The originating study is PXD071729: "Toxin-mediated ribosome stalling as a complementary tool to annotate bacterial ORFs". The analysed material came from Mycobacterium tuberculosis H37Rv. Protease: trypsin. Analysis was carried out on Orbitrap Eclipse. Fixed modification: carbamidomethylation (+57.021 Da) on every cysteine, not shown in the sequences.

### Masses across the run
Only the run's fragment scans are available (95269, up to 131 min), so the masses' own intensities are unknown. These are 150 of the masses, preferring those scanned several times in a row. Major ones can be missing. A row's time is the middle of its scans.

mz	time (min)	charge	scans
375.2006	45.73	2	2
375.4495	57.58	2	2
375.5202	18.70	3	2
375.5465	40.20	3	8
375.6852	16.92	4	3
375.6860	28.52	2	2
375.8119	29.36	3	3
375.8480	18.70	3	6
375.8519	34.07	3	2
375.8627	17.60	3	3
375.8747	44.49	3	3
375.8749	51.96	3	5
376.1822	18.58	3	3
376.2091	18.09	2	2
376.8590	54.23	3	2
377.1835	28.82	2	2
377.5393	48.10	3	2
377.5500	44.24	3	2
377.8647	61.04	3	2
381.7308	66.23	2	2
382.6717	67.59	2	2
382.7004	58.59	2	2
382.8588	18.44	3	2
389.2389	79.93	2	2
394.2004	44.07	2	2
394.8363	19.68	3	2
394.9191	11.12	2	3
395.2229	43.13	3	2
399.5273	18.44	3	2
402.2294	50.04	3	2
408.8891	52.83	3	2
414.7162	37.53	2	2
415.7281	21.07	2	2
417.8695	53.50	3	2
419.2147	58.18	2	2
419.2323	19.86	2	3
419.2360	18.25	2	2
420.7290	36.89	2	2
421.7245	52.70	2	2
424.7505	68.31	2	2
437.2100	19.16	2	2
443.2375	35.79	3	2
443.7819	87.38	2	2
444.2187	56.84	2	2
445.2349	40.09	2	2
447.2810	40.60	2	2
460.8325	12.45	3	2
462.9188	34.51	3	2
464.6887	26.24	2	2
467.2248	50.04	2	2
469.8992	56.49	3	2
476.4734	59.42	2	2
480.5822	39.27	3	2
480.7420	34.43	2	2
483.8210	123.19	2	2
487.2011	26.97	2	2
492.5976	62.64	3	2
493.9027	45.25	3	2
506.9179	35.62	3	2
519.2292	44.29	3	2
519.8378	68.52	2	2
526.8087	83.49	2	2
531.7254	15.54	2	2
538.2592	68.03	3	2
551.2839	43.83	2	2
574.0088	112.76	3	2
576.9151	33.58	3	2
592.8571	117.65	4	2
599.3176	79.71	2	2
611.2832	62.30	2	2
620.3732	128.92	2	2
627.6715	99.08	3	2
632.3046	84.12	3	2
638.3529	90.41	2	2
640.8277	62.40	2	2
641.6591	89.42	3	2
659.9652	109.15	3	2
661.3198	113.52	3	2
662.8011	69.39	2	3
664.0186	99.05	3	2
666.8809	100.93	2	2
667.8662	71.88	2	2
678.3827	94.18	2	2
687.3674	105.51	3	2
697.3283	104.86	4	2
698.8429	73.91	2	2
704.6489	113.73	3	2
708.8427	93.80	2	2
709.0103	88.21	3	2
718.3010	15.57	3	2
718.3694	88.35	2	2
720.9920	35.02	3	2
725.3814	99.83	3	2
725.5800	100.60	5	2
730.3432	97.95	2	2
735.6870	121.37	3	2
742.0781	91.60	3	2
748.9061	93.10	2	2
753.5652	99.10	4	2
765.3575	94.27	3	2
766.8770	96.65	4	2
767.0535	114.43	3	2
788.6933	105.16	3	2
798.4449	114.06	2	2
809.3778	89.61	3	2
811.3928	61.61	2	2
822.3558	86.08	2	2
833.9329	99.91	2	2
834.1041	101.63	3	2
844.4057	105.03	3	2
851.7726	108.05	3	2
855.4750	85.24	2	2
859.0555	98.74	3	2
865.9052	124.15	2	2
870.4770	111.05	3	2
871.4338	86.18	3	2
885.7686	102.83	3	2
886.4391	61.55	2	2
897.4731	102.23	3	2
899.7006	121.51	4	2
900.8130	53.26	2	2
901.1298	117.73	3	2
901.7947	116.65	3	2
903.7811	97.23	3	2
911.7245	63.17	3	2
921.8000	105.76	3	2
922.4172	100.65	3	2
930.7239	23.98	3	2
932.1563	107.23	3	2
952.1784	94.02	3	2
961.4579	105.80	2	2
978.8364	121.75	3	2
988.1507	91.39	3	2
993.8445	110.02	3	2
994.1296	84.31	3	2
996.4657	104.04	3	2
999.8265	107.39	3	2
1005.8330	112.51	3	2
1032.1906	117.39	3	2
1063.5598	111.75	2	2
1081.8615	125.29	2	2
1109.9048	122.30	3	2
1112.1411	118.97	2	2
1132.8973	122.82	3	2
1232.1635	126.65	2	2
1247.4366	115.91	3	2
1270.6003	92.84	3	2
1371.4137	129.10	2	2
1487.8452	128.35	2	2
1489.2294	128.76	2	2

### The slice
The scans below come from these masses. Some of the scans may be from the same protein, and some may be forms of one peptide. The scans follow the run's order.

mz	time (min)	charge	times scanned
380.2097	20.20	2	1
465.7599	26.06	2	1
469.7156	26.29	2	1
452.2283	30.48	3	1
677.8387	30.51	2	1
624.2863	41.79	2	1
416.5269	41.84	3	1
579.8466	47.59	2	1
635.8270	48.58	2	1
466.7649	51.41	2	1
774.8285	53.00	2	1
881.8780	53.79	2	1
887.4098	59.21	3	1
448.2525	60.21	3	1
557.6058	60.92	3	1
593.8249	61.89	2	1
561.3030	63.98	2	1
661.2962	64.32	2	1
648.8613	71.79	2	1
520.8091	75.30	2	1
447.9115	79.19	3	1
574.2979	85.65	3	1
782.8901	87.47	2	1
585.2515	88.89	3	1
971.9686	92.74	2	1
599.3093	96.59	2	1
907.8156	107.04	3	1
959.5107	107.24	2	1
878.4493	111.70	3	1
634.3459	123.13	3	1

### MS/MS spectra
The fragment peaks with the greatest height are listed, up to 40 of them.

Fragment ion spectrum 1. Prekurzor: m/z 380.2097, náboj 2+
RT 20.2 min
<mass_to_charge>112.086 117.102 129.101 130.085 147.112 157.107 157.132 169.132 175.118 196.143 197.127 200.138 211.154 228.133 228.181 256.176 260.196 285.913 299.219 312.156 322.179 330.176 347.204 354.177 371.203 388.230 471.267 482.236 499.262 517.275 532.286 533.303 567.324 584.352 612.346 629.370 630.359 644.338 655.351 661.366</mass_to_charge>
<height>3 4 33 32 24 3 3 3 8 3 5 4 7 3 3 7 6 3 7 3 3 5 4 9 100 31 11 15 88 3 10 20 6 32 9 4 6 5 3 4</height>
Peaks accounted for: 175.12: y1 +R, 347.20: y3 +TA, 532.29: y5 +GQ, 228.13: b2 +NL, 157.11: y1-18, 330.18: y3-17, 200.14: a2, 371.20: prec-18^2, 112.09: imm. R-17
Potential peptides:
1. NLGQTAR: 90%

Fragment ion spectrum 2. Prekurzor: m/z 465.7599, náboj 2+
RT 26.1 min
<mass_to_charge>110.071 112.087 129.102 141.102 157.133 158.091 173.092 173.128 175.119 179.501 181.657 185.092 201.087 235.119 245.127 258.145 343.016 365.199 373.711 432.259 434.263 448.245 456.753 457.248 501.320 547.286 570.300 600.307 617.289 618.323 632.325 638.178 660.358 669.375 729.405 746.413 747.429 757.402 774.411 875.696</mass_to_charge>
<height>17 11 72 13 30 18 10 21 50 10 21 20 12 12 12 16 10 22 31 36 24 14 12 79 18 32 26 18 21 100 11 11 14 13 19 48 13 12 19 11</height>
Peaks accounted for: 175.12: y1 +R, 774.41: y7, 570.30: b5, 158.09: y1-17, 245.13: y2-17, 456.75: prec-18^2, 457.25: prec-17^2, 112.09: imm. R-17
Potential peptides:
1. RNGIEVSR: 98%

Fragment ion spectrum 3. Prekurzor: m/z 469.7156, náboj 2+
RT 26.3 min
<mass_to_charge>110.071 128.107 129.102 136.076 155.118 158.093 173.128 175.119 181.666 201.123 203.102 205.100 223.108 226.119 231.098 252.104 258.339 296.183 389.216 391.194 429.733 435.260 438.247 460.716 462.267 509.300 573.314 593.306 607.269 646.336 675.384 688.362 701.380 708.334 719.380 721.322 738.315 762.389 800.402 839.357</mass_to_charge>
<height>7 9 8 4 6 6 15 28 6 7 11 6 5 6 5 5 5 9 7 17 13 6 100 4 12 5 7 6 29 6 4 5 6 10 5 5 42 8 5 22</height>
Peaks accounted for: 175.12: y1 +R, 391.19: y3 +SE, 607.27: y5 +TD, 738.32: y6 +M, 839.36: y7 +T, 201.12: b2 +VT, 158.09: y1-17, 173.13: a2, 460.72: prec-18^2
Potential peptides:
1. VTMTDSER: 99%

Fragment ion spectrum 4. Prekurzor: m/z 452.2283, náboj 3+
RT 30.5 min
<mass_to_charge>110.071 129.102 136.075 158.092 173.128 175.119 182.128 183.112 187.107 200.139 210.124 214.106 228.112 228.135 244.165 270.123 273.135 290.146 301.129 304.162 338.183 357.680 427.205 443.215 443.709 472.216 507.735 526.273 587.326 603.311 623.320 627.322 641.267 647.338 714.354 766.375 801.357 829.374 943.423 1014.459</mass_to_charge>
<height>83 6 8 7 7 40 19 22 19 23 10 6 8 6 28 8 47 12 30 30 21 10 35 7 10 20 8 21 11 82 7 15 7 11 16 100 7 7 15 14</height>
Peaks accounted for: 175.12: y1 +R, 290.15: y2 +D, 427.21: y3 +H, 214.11: y3^2, 526.27: y4 +V, 627.32: y5 +T, 714.35: y6 +S, 357.68: y6^2, 829.37: y7 +D, 443.71: y8^2 +G, 943.42: y9 +G, 472.22: y9^2, 1014.46: y10 +A, 507.74: y10^2, 228.14: b2 +QV, 158.09: y1-17, 210.12: b2-18, 623.32: b7-18, 200.14: a2, 338.18: internal TVH, 110.07: imm. H
Potential peptides:
1. QVIAGGDSTVHDR: 99%

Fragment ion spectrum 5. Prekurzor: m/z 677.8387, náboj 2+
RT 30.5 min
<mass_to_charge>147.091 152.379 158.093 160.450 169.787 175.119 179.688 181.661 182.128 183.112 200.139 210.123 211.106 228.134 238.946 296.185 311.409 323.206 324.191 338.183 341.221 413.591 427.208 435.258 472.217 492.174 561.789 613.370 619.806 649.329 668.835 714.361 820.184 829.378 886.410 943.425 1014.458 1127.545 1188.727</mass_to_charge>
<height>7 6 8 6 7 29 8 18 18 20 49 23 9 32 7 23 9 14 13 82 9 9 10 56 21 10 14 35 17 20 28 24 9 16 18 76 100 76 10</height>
The same neutral mass as scan 4, at another charge and at about the same time. The peaks in common include that scan's b2, y1, y3, y6, y7, y9, y9^2 and y10.
Peaks accounted for: 175.12: y1 +R, 427.21: y3 +HD, 714.36: y6 +STV, 829.38: y7 +D, 886.41: y8 +G, 943.43: y9 +G, 472.22: y9^2, 1014.46: y10 +A, 1127.55: y11 +I, 228.13: b2 +QV, 341.22: b3 +I, 158.09: y1-17, 210.12: b2-18, 211.11: b2-17, 323.21: b3-18, 324.19: b3-17, 200.14: a2, 668.84: prec-18^2, 338.18: internal TVH
Potential peptides:
1. QVIAGGDSTVHDR: 99%

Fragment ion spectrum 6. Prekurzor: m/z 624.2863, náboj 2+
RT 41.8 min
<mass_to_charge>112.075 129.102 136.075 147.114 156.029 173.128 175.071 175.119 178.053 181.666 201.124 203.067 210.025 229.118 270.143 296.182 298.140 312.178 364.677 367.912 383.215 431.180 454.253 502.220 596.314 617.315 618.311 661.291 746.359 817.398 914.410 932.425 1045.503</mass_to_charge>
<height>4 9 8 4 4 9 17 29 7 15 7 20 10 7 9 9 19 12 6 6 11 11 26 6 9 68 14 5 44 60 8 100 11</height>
Peaks accounted for: 175.12: y1 +R, 312.18: y2 +H, 383.22: y3 +A, 454.25: y4 +A, 617.32: y5 +Y, 746.36: y6 +E, 817.40: y7 +A, 932.43: y8 +D, 1045.50: y9 +L, 203.07: b2 +DS, 431.18: b4 +LD, 502.22: b5 +A, 364.68: y6-18^2, 914.41: y8-18, 298.14: b3-18, 175.07: a2, 173.13: internal SL-28, 201.12: internal SL, 229.12: internal LD, 136.08: imm. Y
Potential peptides:
1. DSLDAEYAAHR: 99%

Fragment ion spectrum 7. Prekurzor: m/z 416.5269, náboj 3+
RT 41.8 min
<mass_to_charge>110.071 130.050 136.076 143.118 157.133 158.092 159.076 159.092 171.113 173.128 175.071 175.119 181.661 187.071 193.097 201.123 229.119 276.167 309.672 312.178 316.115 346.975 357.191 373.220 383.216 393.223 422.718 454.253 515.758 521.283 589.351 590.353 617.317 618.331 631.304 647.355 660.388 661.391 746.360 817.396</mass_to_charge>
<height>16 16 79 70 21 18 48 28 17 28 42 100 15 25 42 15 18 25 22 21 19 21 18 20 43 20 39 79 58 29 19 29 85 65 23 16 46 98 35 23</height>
Same neutral mass as scan 6, in a different charge state and at about the same time. Recurring here: that scan's y1, y2, y3, y4, y5, y6 and y7.
Peaks accounted for: 175.12: y1 +R, 312.18: y2 +H, 383.22: y3 +A, 454.25: y4 +A, 617.32: y5 +Y, 746.36: y6 +E, 817.40: y7 +A, 158.09: y1-17, 175.07: a2, 316.12: internal DAE, 110.07: imm. H, 136.08: imm. Y
Potential peptides:
1. DSLDAEYAAHR: 98%

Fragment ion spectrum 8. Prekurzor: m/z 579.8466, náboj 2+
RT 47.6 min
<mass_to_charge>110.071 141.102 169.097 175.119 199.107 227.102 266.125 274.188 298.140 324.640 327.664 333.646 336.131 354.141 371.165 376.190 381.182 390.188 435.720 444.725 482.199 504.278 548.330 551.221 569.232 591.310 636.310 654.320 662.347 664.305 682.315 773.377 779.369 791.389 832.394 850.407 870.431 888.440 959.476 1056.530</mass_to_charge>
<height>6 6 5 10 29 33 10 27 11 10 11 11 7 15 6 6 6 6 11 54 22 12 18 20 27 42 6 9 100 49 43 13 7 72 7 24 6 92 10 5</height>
Peaks accounted for: none
Potential peptides: not identified
Seems to contain ions of: SEHQSLPAPEASTEVR, 3+, precursor 579.95. Ions: 175.12: y1, 274.19: y2, 354.14: b3, 482.20: b4, 504.28: y4, 569.23: b5, 591.31: y5, 662.35: y6, 682.32: b6, 779.37: b7, 791.39: y7, 850.41: b8, 888.44: y8, 959.48: y9, 1056.53: y10

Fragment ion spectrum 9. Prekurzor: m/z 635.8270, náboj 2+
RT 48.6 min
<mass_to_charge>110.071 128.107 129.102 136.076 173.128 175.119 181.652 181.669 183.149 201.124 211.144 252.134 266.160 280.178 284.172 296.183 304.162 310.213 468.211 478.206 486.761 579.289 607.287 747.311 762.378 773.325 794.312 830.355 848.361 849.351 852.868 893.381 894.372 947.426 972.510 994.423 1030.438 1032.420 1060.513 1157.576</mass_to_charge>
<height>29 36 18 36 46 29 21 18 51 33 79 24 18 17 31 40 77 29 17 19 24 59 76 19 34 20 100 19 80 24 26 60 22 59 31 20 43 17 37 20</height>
Peaks accounted for: 284.17: y2 +HK, 747.31: y6, 848.36: y7 +T, 947.43: y8 +V, 1060.51: y9 +L, 1157.58: y10 +P, 579.29: y10^2, 211.14: b2 +LP, 129.10: y1-18, 266.16: y2-18, 830.36: y7-18, 183.15: a2, 310.21: internal PLV, 110.07: imm. H
Potential peptides:
1. LPLVTCSTDHK: 99%

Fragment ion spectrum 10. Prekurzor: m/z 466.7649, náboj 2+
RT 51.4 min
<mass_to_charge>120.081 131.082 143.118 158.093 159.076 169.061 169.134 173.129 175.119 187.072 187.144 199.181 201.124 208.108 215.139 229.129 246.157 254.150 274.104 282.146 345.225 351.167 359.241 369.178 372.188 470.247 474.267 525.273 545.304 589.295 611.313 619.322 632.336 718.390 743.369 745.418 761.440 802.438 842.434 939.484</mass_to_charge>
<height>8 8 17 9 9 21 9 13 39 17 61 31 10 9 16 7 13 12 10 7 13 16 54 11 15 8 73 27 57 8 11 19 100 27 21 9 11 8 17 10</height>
Peaks accounted for: 619.32: y7, 718.39: y8 +V, 215.14: b2 +TL, 201.12: y2-17, 187.14: a2
Potential peptides:
1. TLVGAAAMAK: 60%
Probable second peptide in the scan: EGLSADLAR, 2+, precursor 466.25. Ions: 175.12: y1, 187.07: b2, 246.16: y2, 359.24: y3, 474.27: y4, 545.30: y5, 632.34: y6, 745.42: y7, 802.44: y8

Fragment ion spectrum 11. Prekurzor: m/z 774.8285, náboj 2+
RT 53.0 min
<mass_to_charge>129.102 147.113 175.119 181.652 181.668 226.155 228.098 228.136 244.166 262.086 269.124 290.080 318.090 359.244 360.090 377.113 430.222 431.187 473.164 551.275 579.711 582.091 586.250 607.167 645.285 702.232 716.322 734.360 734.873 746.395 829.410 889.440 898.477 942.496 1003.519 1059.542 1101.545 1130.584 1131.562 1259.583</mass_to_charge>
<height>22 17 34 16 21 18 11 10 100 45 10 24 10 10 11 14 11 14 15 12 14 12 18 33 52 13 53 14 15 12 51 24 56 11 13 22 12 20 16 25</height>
Peaks accounted for: 147.11: y1 +K, 244.17: y2 +P, 645.29: y6, 716.32: y7 +A, 829.41: y8 +L, 942.50: y9 +I, 1259.58: y12 +SDD, 290.08: b2 +CE, 377.11: b3 +S, 607.17: b5 +DD, 129.10: y1-18, 226.16: y2-18, 702.23: b6-18, 262.09: a2
Potential peptides:
1. CESDDILAGNDDPK: 99%

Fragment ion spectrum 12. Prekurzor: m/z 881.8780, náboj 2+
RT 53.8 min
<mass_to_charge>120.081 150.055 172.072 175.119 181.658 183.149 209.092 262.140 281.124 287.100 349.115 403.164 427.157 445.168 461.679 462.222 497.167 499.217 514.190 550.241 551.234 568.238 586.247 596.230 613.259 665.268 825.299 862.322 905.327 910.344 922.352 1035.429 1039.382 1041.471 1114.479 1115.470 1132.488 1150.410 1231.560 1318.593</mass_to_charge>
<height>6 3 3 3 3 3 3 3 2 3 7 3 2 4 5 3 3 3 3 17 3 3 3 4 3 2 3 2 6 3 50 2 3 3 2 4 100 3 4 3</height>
Peaks accounted for: 175.12: y1 +R, 550.24: y5, 665.27: y6 +D, 825.30: y7 +C, 922.35: y8 +P, 461.68: y8^2, 1035.43: y9 +I, 1132.49: y10 +P, 1231.56: y11 +V, 1318.59: y12 +S, 445.17: b5, 905.33: y8-17, 1114.48: y10-18, 1115.47: y10-17, 427.16: b5-18, 514.19: b6-18, 613.26: b7-18, 172.07: internal NG, 287.10: internal NGD
Potential peptides:
1. GTNGDSVPIPCDTCGGR: 99%

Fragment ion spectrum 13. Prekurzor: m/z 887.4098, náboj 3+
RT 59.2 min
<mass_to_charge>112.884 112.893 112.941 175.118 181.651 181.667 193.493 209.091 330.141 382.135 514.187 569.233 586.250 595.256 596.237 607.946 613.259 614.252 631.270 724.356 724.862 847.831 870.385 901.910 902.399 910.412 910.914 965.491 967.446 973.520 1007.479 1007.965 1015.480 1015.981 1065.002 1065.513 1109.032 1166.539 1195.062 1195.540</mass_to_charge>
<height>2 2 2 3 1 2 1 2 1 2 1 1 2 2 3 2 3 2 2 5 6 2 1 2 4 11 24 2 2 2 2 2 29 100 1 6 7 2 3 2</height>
Peaks accounted for: 175.12: y1 +R, 724.36: y13^2, 910.41: y16^2 +PCD, 1015.48: y18^2 +PI, 330.14: b4, 631.27: b7 +DSV, 514.19: b6-18, 613.26: b7-18, 724.86: y13^2 M+1, 910.91: y16^2 M+1
Potential peptides:
1. GTNGDSVPIPCDTCGGRGEVQTVQR: 90%

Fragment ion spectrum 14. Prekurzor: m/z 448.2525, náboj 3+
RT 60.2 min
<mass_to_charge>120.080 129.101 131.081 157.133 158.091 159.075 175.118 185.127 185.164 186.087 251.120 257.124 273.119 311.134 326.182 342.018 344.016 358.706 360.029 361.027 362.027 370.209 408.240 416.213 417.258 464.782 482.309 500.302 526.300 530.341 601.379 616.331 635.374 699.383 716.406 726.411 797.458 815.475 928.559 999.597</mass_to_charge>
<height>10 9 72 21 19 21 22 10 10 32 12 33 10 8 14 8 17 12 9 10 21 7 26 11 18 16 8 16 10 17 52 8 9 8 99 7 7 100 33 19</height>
Peaks accounted for: 175.12: y1 +R, 417.26: y3 +NK, 530.34: y4 +I, 601.38: y5 +A, 716.41: y6 +D, 358.71: y6^2, 815.48: y7 +V, 408.24: y7^2, 928.56: y8 +I, 464.78: y8^2, 999.60: y9 +A, 500.30: y9^2, 159.08: b2 +SA, 273.12: b3 +N, 158.09: y1-17, 699.38: y6-17, 797.46: y7-18, 131.08: a2, 157.13: internal AI-28, 185.13: internal AI, 186.09: internal AN, 257.12: internal ANA, 370.21: internal NAAI
Potential peptides:
1. SANAAIVDAINKR: 99%

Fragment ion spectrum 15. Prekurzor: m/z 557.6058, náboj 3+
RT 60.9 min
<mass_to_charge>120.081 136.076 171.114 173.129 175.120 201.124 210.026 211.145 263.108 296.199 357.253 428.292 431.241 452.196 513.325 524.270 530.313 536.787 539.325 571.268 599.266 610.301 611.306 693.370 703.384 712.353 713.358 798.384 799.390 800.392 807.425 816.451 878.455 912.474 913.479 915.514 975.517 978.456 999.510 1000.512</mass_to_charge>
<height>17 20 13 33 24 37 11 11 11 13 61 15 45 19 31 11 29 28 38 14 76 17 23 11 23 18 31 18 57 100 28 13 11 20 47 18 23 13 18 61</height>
Peaks accounted for: 175.12: y1 +R, 431.24: y4 +GAQ, 530.31: y5 +V, 693.37: y6 +Y, 807.43: y7 +N, 878.46: y8 +A, 975.52: y9 +P, 536.79: y10^2 +P, 452.20: b4, 599.27: b5 +F, 978.46: b9, 571.27: b10^2 +Y, 120.08: imm. F, 136.08: imm. Y
Potential peptides:
1. HQDAFPPANYVGAQR: 99%

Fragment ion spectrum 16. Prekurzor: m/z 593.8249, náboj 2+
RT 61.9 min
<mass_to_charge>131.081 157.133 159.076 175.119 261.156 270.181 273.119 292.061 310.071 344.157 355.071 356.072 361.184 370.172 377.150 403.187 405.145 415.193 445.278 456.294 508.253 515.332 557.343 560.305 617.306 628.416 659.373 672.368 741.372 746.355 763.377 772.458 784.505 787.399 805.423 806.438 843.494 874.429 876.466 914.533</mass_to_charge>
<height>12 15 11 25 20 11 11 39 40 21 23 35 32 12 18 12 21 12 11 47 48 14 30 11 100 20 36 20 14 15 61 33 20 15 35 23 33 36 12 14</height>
Against scan 14, the neutral mass is about 156.10 Da lighter. The peaks in common include that scan's b2 and b3. Moved by the same mass: that scan's y3 to 261.16 (y2 here), y5 to 445.28 (y4 here), y6 to 560.31 (y5 here), y7 to 659.37 (y6 here), y8 to 772.46 (y7 here).
Peaks accounted for: 261.16: y2 +NK, 445.28: y4 +AI, 560.31: y5 +D, 659.37: y6 +V, 772.46: y7 +I, 843.49: y8 +A, 914.53: y9 +A, 159.08: b2 +SA, 273.12: b3 +N, 344.16: b4 +A, 415.19: b5 +A, 131.08: a2
Potential peptides:
1. SANAAIVDAINK: 99%
Probable second peptide in the scan: AIQVHGAAGVSDDTPLAR, 3+, precursor 593.31. Ions: 175.12: y1, 456.29: y4, 557.34: y5, 672.37: y6, 787.40: y7, 874.43: y8

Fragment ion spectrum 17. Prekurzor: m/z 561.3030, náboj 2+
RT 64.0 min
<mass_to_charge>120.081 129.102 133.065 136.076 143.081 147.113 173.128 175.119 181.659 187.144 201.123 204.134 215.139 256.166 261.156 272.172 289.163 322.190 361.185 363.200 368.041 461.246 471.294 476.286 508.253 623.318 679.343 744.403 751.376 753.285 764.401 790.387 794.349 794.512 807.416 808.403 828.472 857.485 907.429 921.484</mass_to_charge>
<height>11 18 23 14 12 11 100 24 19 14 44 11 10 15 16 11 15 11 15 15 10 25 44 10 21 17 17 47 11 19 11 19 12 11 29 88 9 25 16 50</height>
Peaks accounted for: 175.12: y1 +R, 363.20: y3 +TS, 476.29: y4 +L, 623.32: y5 +M[Oxidation], 751.38: y6 +Q, 808.40: y7 +G, 921.48: y8 +L, 461.25: y8^2, 201.12: b2 +SL, 744.40: y7-64, 790.39: y7-18, 857.49: y8-64, 173.13: a2, 187.14: internal LT-28, 215.14: internal LT
Potential peptides:
1. SLLGQM[Oxidation]LTSR: 99%

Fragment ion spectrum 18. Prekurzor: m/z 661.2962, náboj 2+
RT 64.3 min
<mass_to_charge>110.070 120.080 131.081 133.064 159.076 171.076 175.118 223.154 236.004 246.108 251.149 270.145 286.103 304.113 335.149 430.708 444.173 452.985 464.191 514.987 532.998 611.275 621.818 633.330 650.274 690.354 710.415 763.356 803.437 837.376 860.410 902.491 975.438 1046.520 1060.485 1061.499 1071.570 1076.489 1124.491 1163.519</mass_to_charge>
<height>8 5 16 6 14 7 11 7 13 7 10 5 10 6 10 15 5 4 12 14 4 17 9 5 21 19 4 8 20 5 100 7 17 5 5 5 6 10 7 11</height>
Peaks accounted for: 175.12: y1 +R, 335.15: y2 +C, 464.19: y3 +E, 650.27: y4 +W, 763.36: y5 +L, 860.41: y6 +P, 430.71: y6^2, 975.44: y7 +D, 1076.49: y8 +T, 1163.52: y9 +S, 159.08: b2 +SA, 246.11: b3 +S, 444.17: b5-18, 131.08: a2, 286.10: internal STD-18, 304.11: internal STD
Potential peptides:
1. SASTDPLWECR: 99%

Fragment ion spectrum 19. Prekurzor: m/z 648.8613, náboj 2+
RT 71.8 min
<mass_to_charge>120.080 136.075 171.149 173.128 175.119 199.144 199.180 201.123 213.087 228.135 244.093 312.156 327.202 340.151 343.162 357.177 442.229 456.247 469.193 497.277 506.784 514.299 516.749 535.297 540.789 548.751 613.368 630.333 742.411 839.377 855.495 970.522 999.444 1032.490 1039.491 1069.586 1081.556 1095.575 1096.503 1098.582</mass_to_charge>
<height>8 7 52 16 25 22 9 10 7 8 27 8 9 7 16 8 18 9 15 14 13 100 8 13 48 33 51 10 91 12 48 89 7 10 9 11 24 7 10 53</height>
Peaks accounted for: 175.12: y1 +R, 514.30: y4 +PIE, 613.37: y5 +V, 742.41: y6 +E, 855.50: y7 +I, 970.52: y8 +D, 1098.58: y9 +Q, 199.14: b2 +VV, 327.20: b3 +Q, 442.23: b4 +D, 497.28: y4-17, 1081.56: y9-17, 540.79: y9-18^2, 171.15: a2, 228.14: internal VQ, 244.09: internal QD, 343.16: internal VQD, 357.18: internal QDI, 456.25: internal VQDI
Potential peptides:
1. VVQDIEVPIER: 99%

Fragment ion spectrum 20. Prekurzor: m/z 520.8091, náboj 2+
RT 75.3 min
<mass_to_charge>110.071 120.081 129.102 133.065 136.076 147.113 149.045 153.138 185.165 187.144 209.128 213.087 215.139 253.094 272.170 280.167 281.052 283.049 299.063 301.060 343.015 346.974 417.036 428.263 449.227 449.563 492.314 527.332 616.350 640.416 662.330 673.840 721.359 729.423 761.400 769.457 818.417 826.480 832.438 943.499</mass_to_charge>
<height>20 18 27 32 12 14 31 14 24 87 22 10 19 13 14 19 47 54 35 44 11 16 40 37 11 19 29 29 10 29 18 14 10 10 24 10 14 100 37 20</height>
Peaks accounted for: 272.17: y2 +PR, 428.26: y4 +GV, 527.33: y5 +V, 640.42: y6 +L, 826.48: y8 +GE, 215.14: b2 +TL, 187.14: a2
Potential peptides:
1. TLGELVGVPR: 99%

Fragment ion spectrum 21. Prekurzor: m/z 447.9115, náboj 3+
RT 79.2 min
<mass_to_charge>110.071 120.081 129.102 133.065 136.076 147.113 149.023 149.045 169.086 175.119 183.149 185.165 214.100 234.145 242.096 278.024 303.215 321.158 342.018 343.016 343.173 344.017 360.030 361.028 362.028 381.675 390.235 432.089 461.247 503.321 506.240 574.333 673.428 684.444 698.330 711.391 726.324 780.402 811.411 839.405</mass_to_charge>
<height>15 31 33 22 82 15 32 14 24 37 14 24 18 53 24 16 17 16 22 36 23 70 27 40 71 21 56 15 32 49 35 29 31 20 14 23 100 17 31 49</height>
Peaks accounted for: 147.11: y1 +K, 234.15: y2 +S, 390.24: y4 +GV, 503.32: y5 +L, 673.43: y7 +GL, 343.17: b3 +ARD, 506.24: b4 +Y, 726.32: b6 +YG, 839.41: b7 +L, 129.10: y1-18, 698.33: a6, 811.41: a7, 136.08: imm. Y
Potential peptides:
1. ARDYYGLLGVSK: 99%

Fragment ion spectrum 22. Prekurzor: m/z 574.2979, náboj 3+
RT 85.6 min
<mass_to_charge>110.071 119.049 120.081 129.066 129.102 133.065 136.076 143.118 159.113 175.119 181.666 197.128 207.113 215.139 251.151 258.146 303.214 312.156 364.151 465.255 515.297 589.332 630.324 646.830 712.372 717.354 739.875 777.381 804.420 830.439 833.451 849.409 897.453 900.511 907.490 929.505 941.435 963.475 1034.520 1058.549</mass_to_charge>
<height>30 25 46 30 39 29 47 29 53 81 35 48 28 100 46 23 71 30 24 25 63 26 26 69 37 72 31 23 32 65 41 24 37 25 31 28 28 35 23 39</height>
Peaks accounted for: 175.12: y1 +R, 303.21: y2 +K, 515.30: y4 +PD, 258.15: y4^2, 630.32: y5 +D, 717.35: y6 +S, 830.44: y7 +L, 929.51: y8 +V, 465.26: y8^2, 1058.55: y9 +E, 646.83: y11^2 +AY, 739.88: y13^2 +SV, 312.16: b3-18, 215.14: a2, 364.15: internal AYE, 136.08: imm. Y
Potential peptides:
1. EISVAYEVLSDPDKR: 99%

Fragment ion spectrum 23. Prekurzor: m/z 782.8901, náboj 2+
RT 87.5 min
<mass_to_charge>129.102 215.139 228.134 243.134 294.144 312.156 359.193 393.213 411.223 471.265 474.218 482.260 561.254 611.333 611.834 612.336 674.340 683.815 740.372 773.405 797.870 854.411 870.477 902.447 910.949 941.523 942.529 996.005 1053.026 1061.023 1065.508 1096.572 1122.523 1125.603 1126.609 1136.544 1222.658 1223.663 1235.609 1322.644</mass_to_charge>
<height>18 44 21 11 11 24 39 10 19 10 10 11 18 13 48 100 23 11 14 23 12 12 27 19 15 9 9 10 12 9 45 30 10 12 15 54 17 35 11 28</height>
Against scan 22, this peptide measures about 156.11 Da lighter. Shifted by that mass: scan 22's y4 to 359.19 (y3 here), y5 to 474.22 (y4 here), y6 to 561.25 (y5 here), y7 to 674.34 (y6 here), y8 to 773.41 (y7 here).
Peaks accounted for: 359.19: y3 +PDK, 474.22: y4 +D, 561.25: y5 +S, 674.34: y6 +L, 773.41: y7 +V, 902.45: y8 +E, 1065.51: y9 +Y, 1136.54: y10 +A, 1235.61: y11 +V, 1322.64: y12 +S, 243.13: b2 +EI, 129.10: y1-18, 312.16: b3-18, 411.22: b4-18, 482.26: b5-18, 215.14: a2
Potential peptides:
1. EISVAYEVLSDPDK: 99%

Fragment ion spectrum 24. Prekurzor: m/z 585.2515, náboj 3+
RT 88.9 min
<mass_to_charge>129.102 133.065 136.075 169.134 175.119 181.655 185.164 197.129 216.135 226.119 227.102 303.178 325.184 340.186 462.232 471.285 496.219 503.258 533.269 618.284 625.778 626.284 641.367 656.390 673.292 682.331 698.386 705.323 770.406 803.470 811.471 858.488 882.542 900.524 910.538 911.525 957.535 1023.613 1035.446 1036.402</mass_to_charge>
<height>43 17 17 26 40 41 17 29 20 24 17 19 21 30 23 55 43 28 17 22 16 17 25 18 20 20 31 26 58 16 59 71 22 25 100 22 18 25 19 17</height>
Peaks accounted for: none
Potential peptides: unassigned

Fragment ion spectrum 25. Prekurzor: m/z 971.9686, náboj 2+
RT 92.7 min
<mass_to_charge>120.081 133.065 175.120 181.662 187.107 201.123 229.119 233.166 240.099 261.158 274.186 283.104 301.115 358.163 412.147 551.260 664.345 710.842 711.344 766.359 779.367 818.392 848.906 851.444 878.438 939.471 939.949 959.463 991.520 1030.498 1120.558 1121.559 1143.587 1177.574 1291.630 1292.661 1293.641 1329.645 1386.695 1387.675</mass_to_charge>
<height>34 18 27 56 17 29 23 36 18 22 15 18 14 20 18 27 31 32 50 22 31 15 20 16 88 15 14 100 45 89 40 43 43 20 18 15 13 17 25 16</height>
Peaks accounted for: 175.12: y1 +R, 274.19: y2 +V, 959.46: y8, 1030.50: y9 +A, 1143.59: y10 +I, 1329.65: y11 +W, 1386.70: y12 +G, 229.12: b2 +DI, 358.16: b3 +E, 848.91: y15-18^2, 201.12: a2
Potential peptides:
1. DIEAQGWIAPAECVEVR: 99%

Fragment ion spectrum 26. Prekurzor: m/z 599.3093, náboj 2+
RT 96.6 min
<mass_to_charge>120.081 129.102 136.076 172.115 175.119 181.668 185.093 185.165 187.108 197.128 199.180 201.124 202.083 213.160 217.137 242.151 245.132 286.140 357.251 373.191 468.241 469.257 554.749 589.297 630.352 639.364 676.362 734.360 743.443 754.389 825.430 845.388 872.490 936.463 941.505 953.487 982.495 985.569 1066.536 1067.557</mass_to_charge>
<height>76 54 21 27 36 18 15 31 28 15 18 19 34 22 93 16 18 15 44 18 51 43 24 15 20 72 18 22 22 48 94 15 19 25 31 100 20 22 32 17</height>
Peaks accounted for: 175.12: y1 +R, 469.26: y3 +FF, 639.36: y5 +GI, 754.39: y6 +D, 825.43: y7 +A, 953.49: y8 +Q, 245.13: b2 +ML, 373.19: b3 +Q, 936.46: y8-17, 468.24: y8-18^2, 217.14: a2, 242.15: internal LQ, 286.14: internal DGI, 120.08: imm. F
Potential peptides:
1. MLQADGIFFR: 99%

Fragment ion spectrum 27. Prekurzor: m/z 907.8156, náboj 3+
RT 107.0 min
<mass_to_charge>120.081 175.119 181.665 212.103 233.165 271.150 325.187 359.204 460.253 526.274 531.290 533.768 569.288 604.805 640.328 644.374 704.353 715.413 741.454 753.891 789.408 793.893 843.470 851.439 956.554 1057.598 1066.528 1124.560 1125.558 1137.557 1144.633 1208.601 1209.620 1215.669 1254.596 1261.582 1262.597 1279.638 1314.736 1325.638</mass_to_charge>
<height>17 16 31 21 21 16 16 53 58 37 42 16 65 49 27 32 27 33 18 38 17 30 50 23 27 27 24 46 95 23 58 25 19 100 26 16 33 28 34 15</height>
Peaks accounted for: 175.12: y1 +R, 359.20: y3 +PS, 460.25: y4 +T, 531.29: y5 +A, 644.37: y6 +L, 715.41: y7 +A, 843.47: y8 +Q, 956.55: y9 +L, 1057.60: y10 +T, 1144.63: y11 +S, 1215.67: y12 +A, 1314.74: y13 +V, 271.15: b2 +NR, 526.27: b5 +PSA, 851.44: b8 +PLD, 1066.53: b10 +SQ, 533.77: b10^2, 1137.56: b11 +A, 569.29: b11^2, 1208.60: b12 +A, 604.81: b12^2, 1279.64: b13 +A, 640.33: b13^2, 704.35: b14^2 +Q, 753.89: b15^2 +V, 789.41: b16^2 +A
Potential peptides:
1. NRPSAPLDSQAAAQVASTLQALATPSR: 99%

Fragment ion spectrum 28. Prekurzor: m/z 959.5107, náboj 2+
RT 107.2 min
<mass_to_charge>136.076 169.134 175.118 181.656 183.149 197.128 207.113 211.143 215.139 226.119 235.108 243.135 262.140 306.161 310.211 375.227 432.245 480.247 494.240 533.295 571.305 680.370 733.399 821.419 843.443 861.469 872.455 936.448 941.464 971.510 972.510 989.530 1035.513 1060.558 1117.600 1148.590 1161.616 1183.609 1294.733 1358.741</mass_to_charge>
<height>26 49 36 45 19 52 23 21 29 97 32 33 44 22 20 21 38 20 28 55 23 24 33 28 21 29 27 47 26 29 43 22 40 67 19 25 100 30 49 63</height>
Peaks accounted for: 175.12: y1 +R, 494.24: y4 +TM[Oxidation]A, 821.42: y7 +IVD, 936.45: y8 +D, 1035.51: y9 +V, 1148.59: y10 +L, 1358.74: y12 +PL, 235.11: b2 +YA, 971.51: y9-64, 1294.73: y12-64, 207.11: a2, 136.08: imm. Y, 972.51: y9-64 M+1
Potential peptides:
1. YAVPQPLLVDIVDTM[Oxidation]AR as its M+1 isotope: 99%

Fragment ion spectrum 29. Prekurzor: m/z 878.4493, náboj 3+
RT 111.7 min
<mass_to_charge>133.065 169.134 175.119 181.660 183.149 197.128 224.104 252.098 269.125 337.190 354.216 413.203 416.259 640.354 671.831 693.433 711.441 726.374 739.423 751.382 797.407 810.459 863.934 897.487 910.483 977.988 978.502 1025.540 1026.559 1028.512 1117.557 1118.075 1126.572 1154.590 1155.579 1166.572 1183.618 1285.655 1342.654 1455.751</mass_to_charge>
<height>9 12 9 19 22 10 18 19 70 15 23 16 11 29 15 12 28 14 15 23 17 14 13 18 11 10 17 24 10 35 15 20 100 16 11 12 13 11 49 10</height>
Peaks accounted for: 175.12: y1 +R, 416.26: y3 +QL, 640.35: y5 +SH, 739.42: y6 +V, 810.46: y7 +A, 897.49: y8 +S, 1025.54: y9 +Q, 1154.59: y10 +E, 1342.65: y12 +GM, 671.83: y12^2, 1455.75: y13 +I, 863.93: y16^2 +AEA, 977.99: y18^2 +DL, 1028.51: y19^2 +T, 1126.57: y21^2 +PV, 269.13: b3 +NGP, 1117.56: y21-18^2, 252.10: b3-17, 169.13: internal PV-28, 197.13: internal PV, 413.20: internal PVTD
Potential peptides:
1. NGPLPVTDLAEAIGMEQSAVSHQLR: 99%

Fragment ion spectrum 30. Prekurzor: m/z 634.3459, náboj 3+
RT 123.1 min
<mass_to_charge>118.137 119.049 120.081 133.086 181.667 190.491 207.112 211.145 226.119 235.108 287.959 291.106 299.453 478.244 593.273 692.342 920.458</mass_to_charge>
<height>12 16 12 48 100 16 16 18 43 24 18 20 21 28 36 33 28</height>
Peaks accounted for: 478.24: y4, 593.27: y5 +D, 692.34: y6 +V, 920.46: y8 +DI, 235.11: b2 +YA, 207.11: a2
Potential peptides:
1. YAVPQPLLVDIVDTMAR: 90%

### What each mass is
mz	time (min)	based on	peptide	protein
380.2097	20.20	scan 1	NLGQTAR	secD
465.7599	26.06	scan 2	RNGIEVSR	Conserved protein (P71792)
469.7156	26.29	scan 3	VTMTDSER	XPB
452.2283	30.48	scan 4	QVIAGGDSTVHDR	Conserved protein (P71792)
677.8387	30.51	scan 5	QVIAGGDSTVHDR	Conserved protein (P71792)
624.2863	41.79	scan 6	DSLDAEYAAHR	XPB
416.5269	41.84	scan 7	DSLDAEYAAHR	XPB
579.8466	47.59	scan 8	unknown	-
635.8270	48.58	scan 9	LPLVTCSTDHK	secD
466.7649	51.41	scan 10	TLVGAAAMAK (uncertain)	XPB, if the peptide is right
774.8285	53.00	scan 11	CESDDILAGNDDPK	secD
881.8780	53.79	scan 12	GTNGDSVPIPCDTCGGR	dnaJ2
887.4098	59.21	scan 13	GTNGDSVPIPCDTCGGRGEVQTVQR	dnaJ2
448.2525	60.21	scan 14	SANAAIVDAINKR	mazE4
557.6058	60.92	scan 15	HQDAFPPANYVGAQR	Conserved protein (P71792)
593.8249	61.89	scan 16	SANAAIVDAINK	mazE4
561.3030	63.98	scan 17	SLLGQM[Oxidation]LTSR	dnaJ2
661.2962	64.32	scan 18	SASTDPLWECR	Conserved protein (P71792)
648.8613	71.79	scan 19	VVQDIEVPIER	Delta(24)-sterol reductase (O69686)
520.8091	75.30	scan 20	TLGELVGVPR	Possible conserved transmembrane protein (O33358)
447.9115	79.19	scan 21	ARDYYGLLGVSK	dnaJ2
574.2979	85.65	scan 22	EISVAYEVLSDPDKR	dnaJ2
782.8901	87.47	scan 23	EISVAYEVLSDPDK	dnaJ2
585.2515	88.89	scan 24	unknown	-
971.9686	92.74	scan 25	DIEAQGWIAPAECVEVR	XPB
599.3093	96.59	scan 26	MLQADGIFFR	Conserved protein (P71792)
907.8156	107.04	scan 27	NRPSAPLDSQAAAQVASTLQALATPSR	nmtR
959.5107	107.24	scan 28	YAVPQPLLVDIVDTM[Oxidation]AR as its M+1 isotope	XPB
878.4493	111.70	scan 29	NGPLPVTDLAEAIGMEQSAVSHQLR	nmtR
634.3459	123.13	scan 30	YAVPQPLLVDIVDTMAR	XPB

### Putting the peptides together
- Scans 1, 9 and 11: 3 peptides of Protein translocase subunit SecD (secD, P9WGP1). These scans cover residues 109-115 and 234-258 of its 573 residues.
- Scans 2, 4, 5, 15, 18 and 26: 5 peptides of Conserved protein (Rv1513, P71792). These scans cover residues 13-20, 82-92, 124-138, 170-182 and 231-240 of its 243 residues.
- Scans 3, 6, 7, 25, 28 and 30: 4 peptides of DNA 3'-5' helicase XPB (XPB, O53873). These scans cover residues 76-92, 351-375 and 515-525 of its 549 residues. Scan 10 may belong here too.
- Scans 12, 13, 17, 21, 22 and 23: 6 peptides of Chaperone protein DnaJ 2 (dnaJ2, P9WNV7). These scans cover residues 2-13, 47-61 and 152-186 of its 382 residues.
- Scans 14 and 16: 2 peptides of Probable antitoxin MazE4 (mazE4, P9WJ91). These scans cover residues 41-53 of its 100 residues.
- Scans 27 and 29: 2 peptides of HTH-type transcriptional regulator NmtR (nmtR, O69711). These scans cover residues 9-35 and 44-68 of its 120 residues.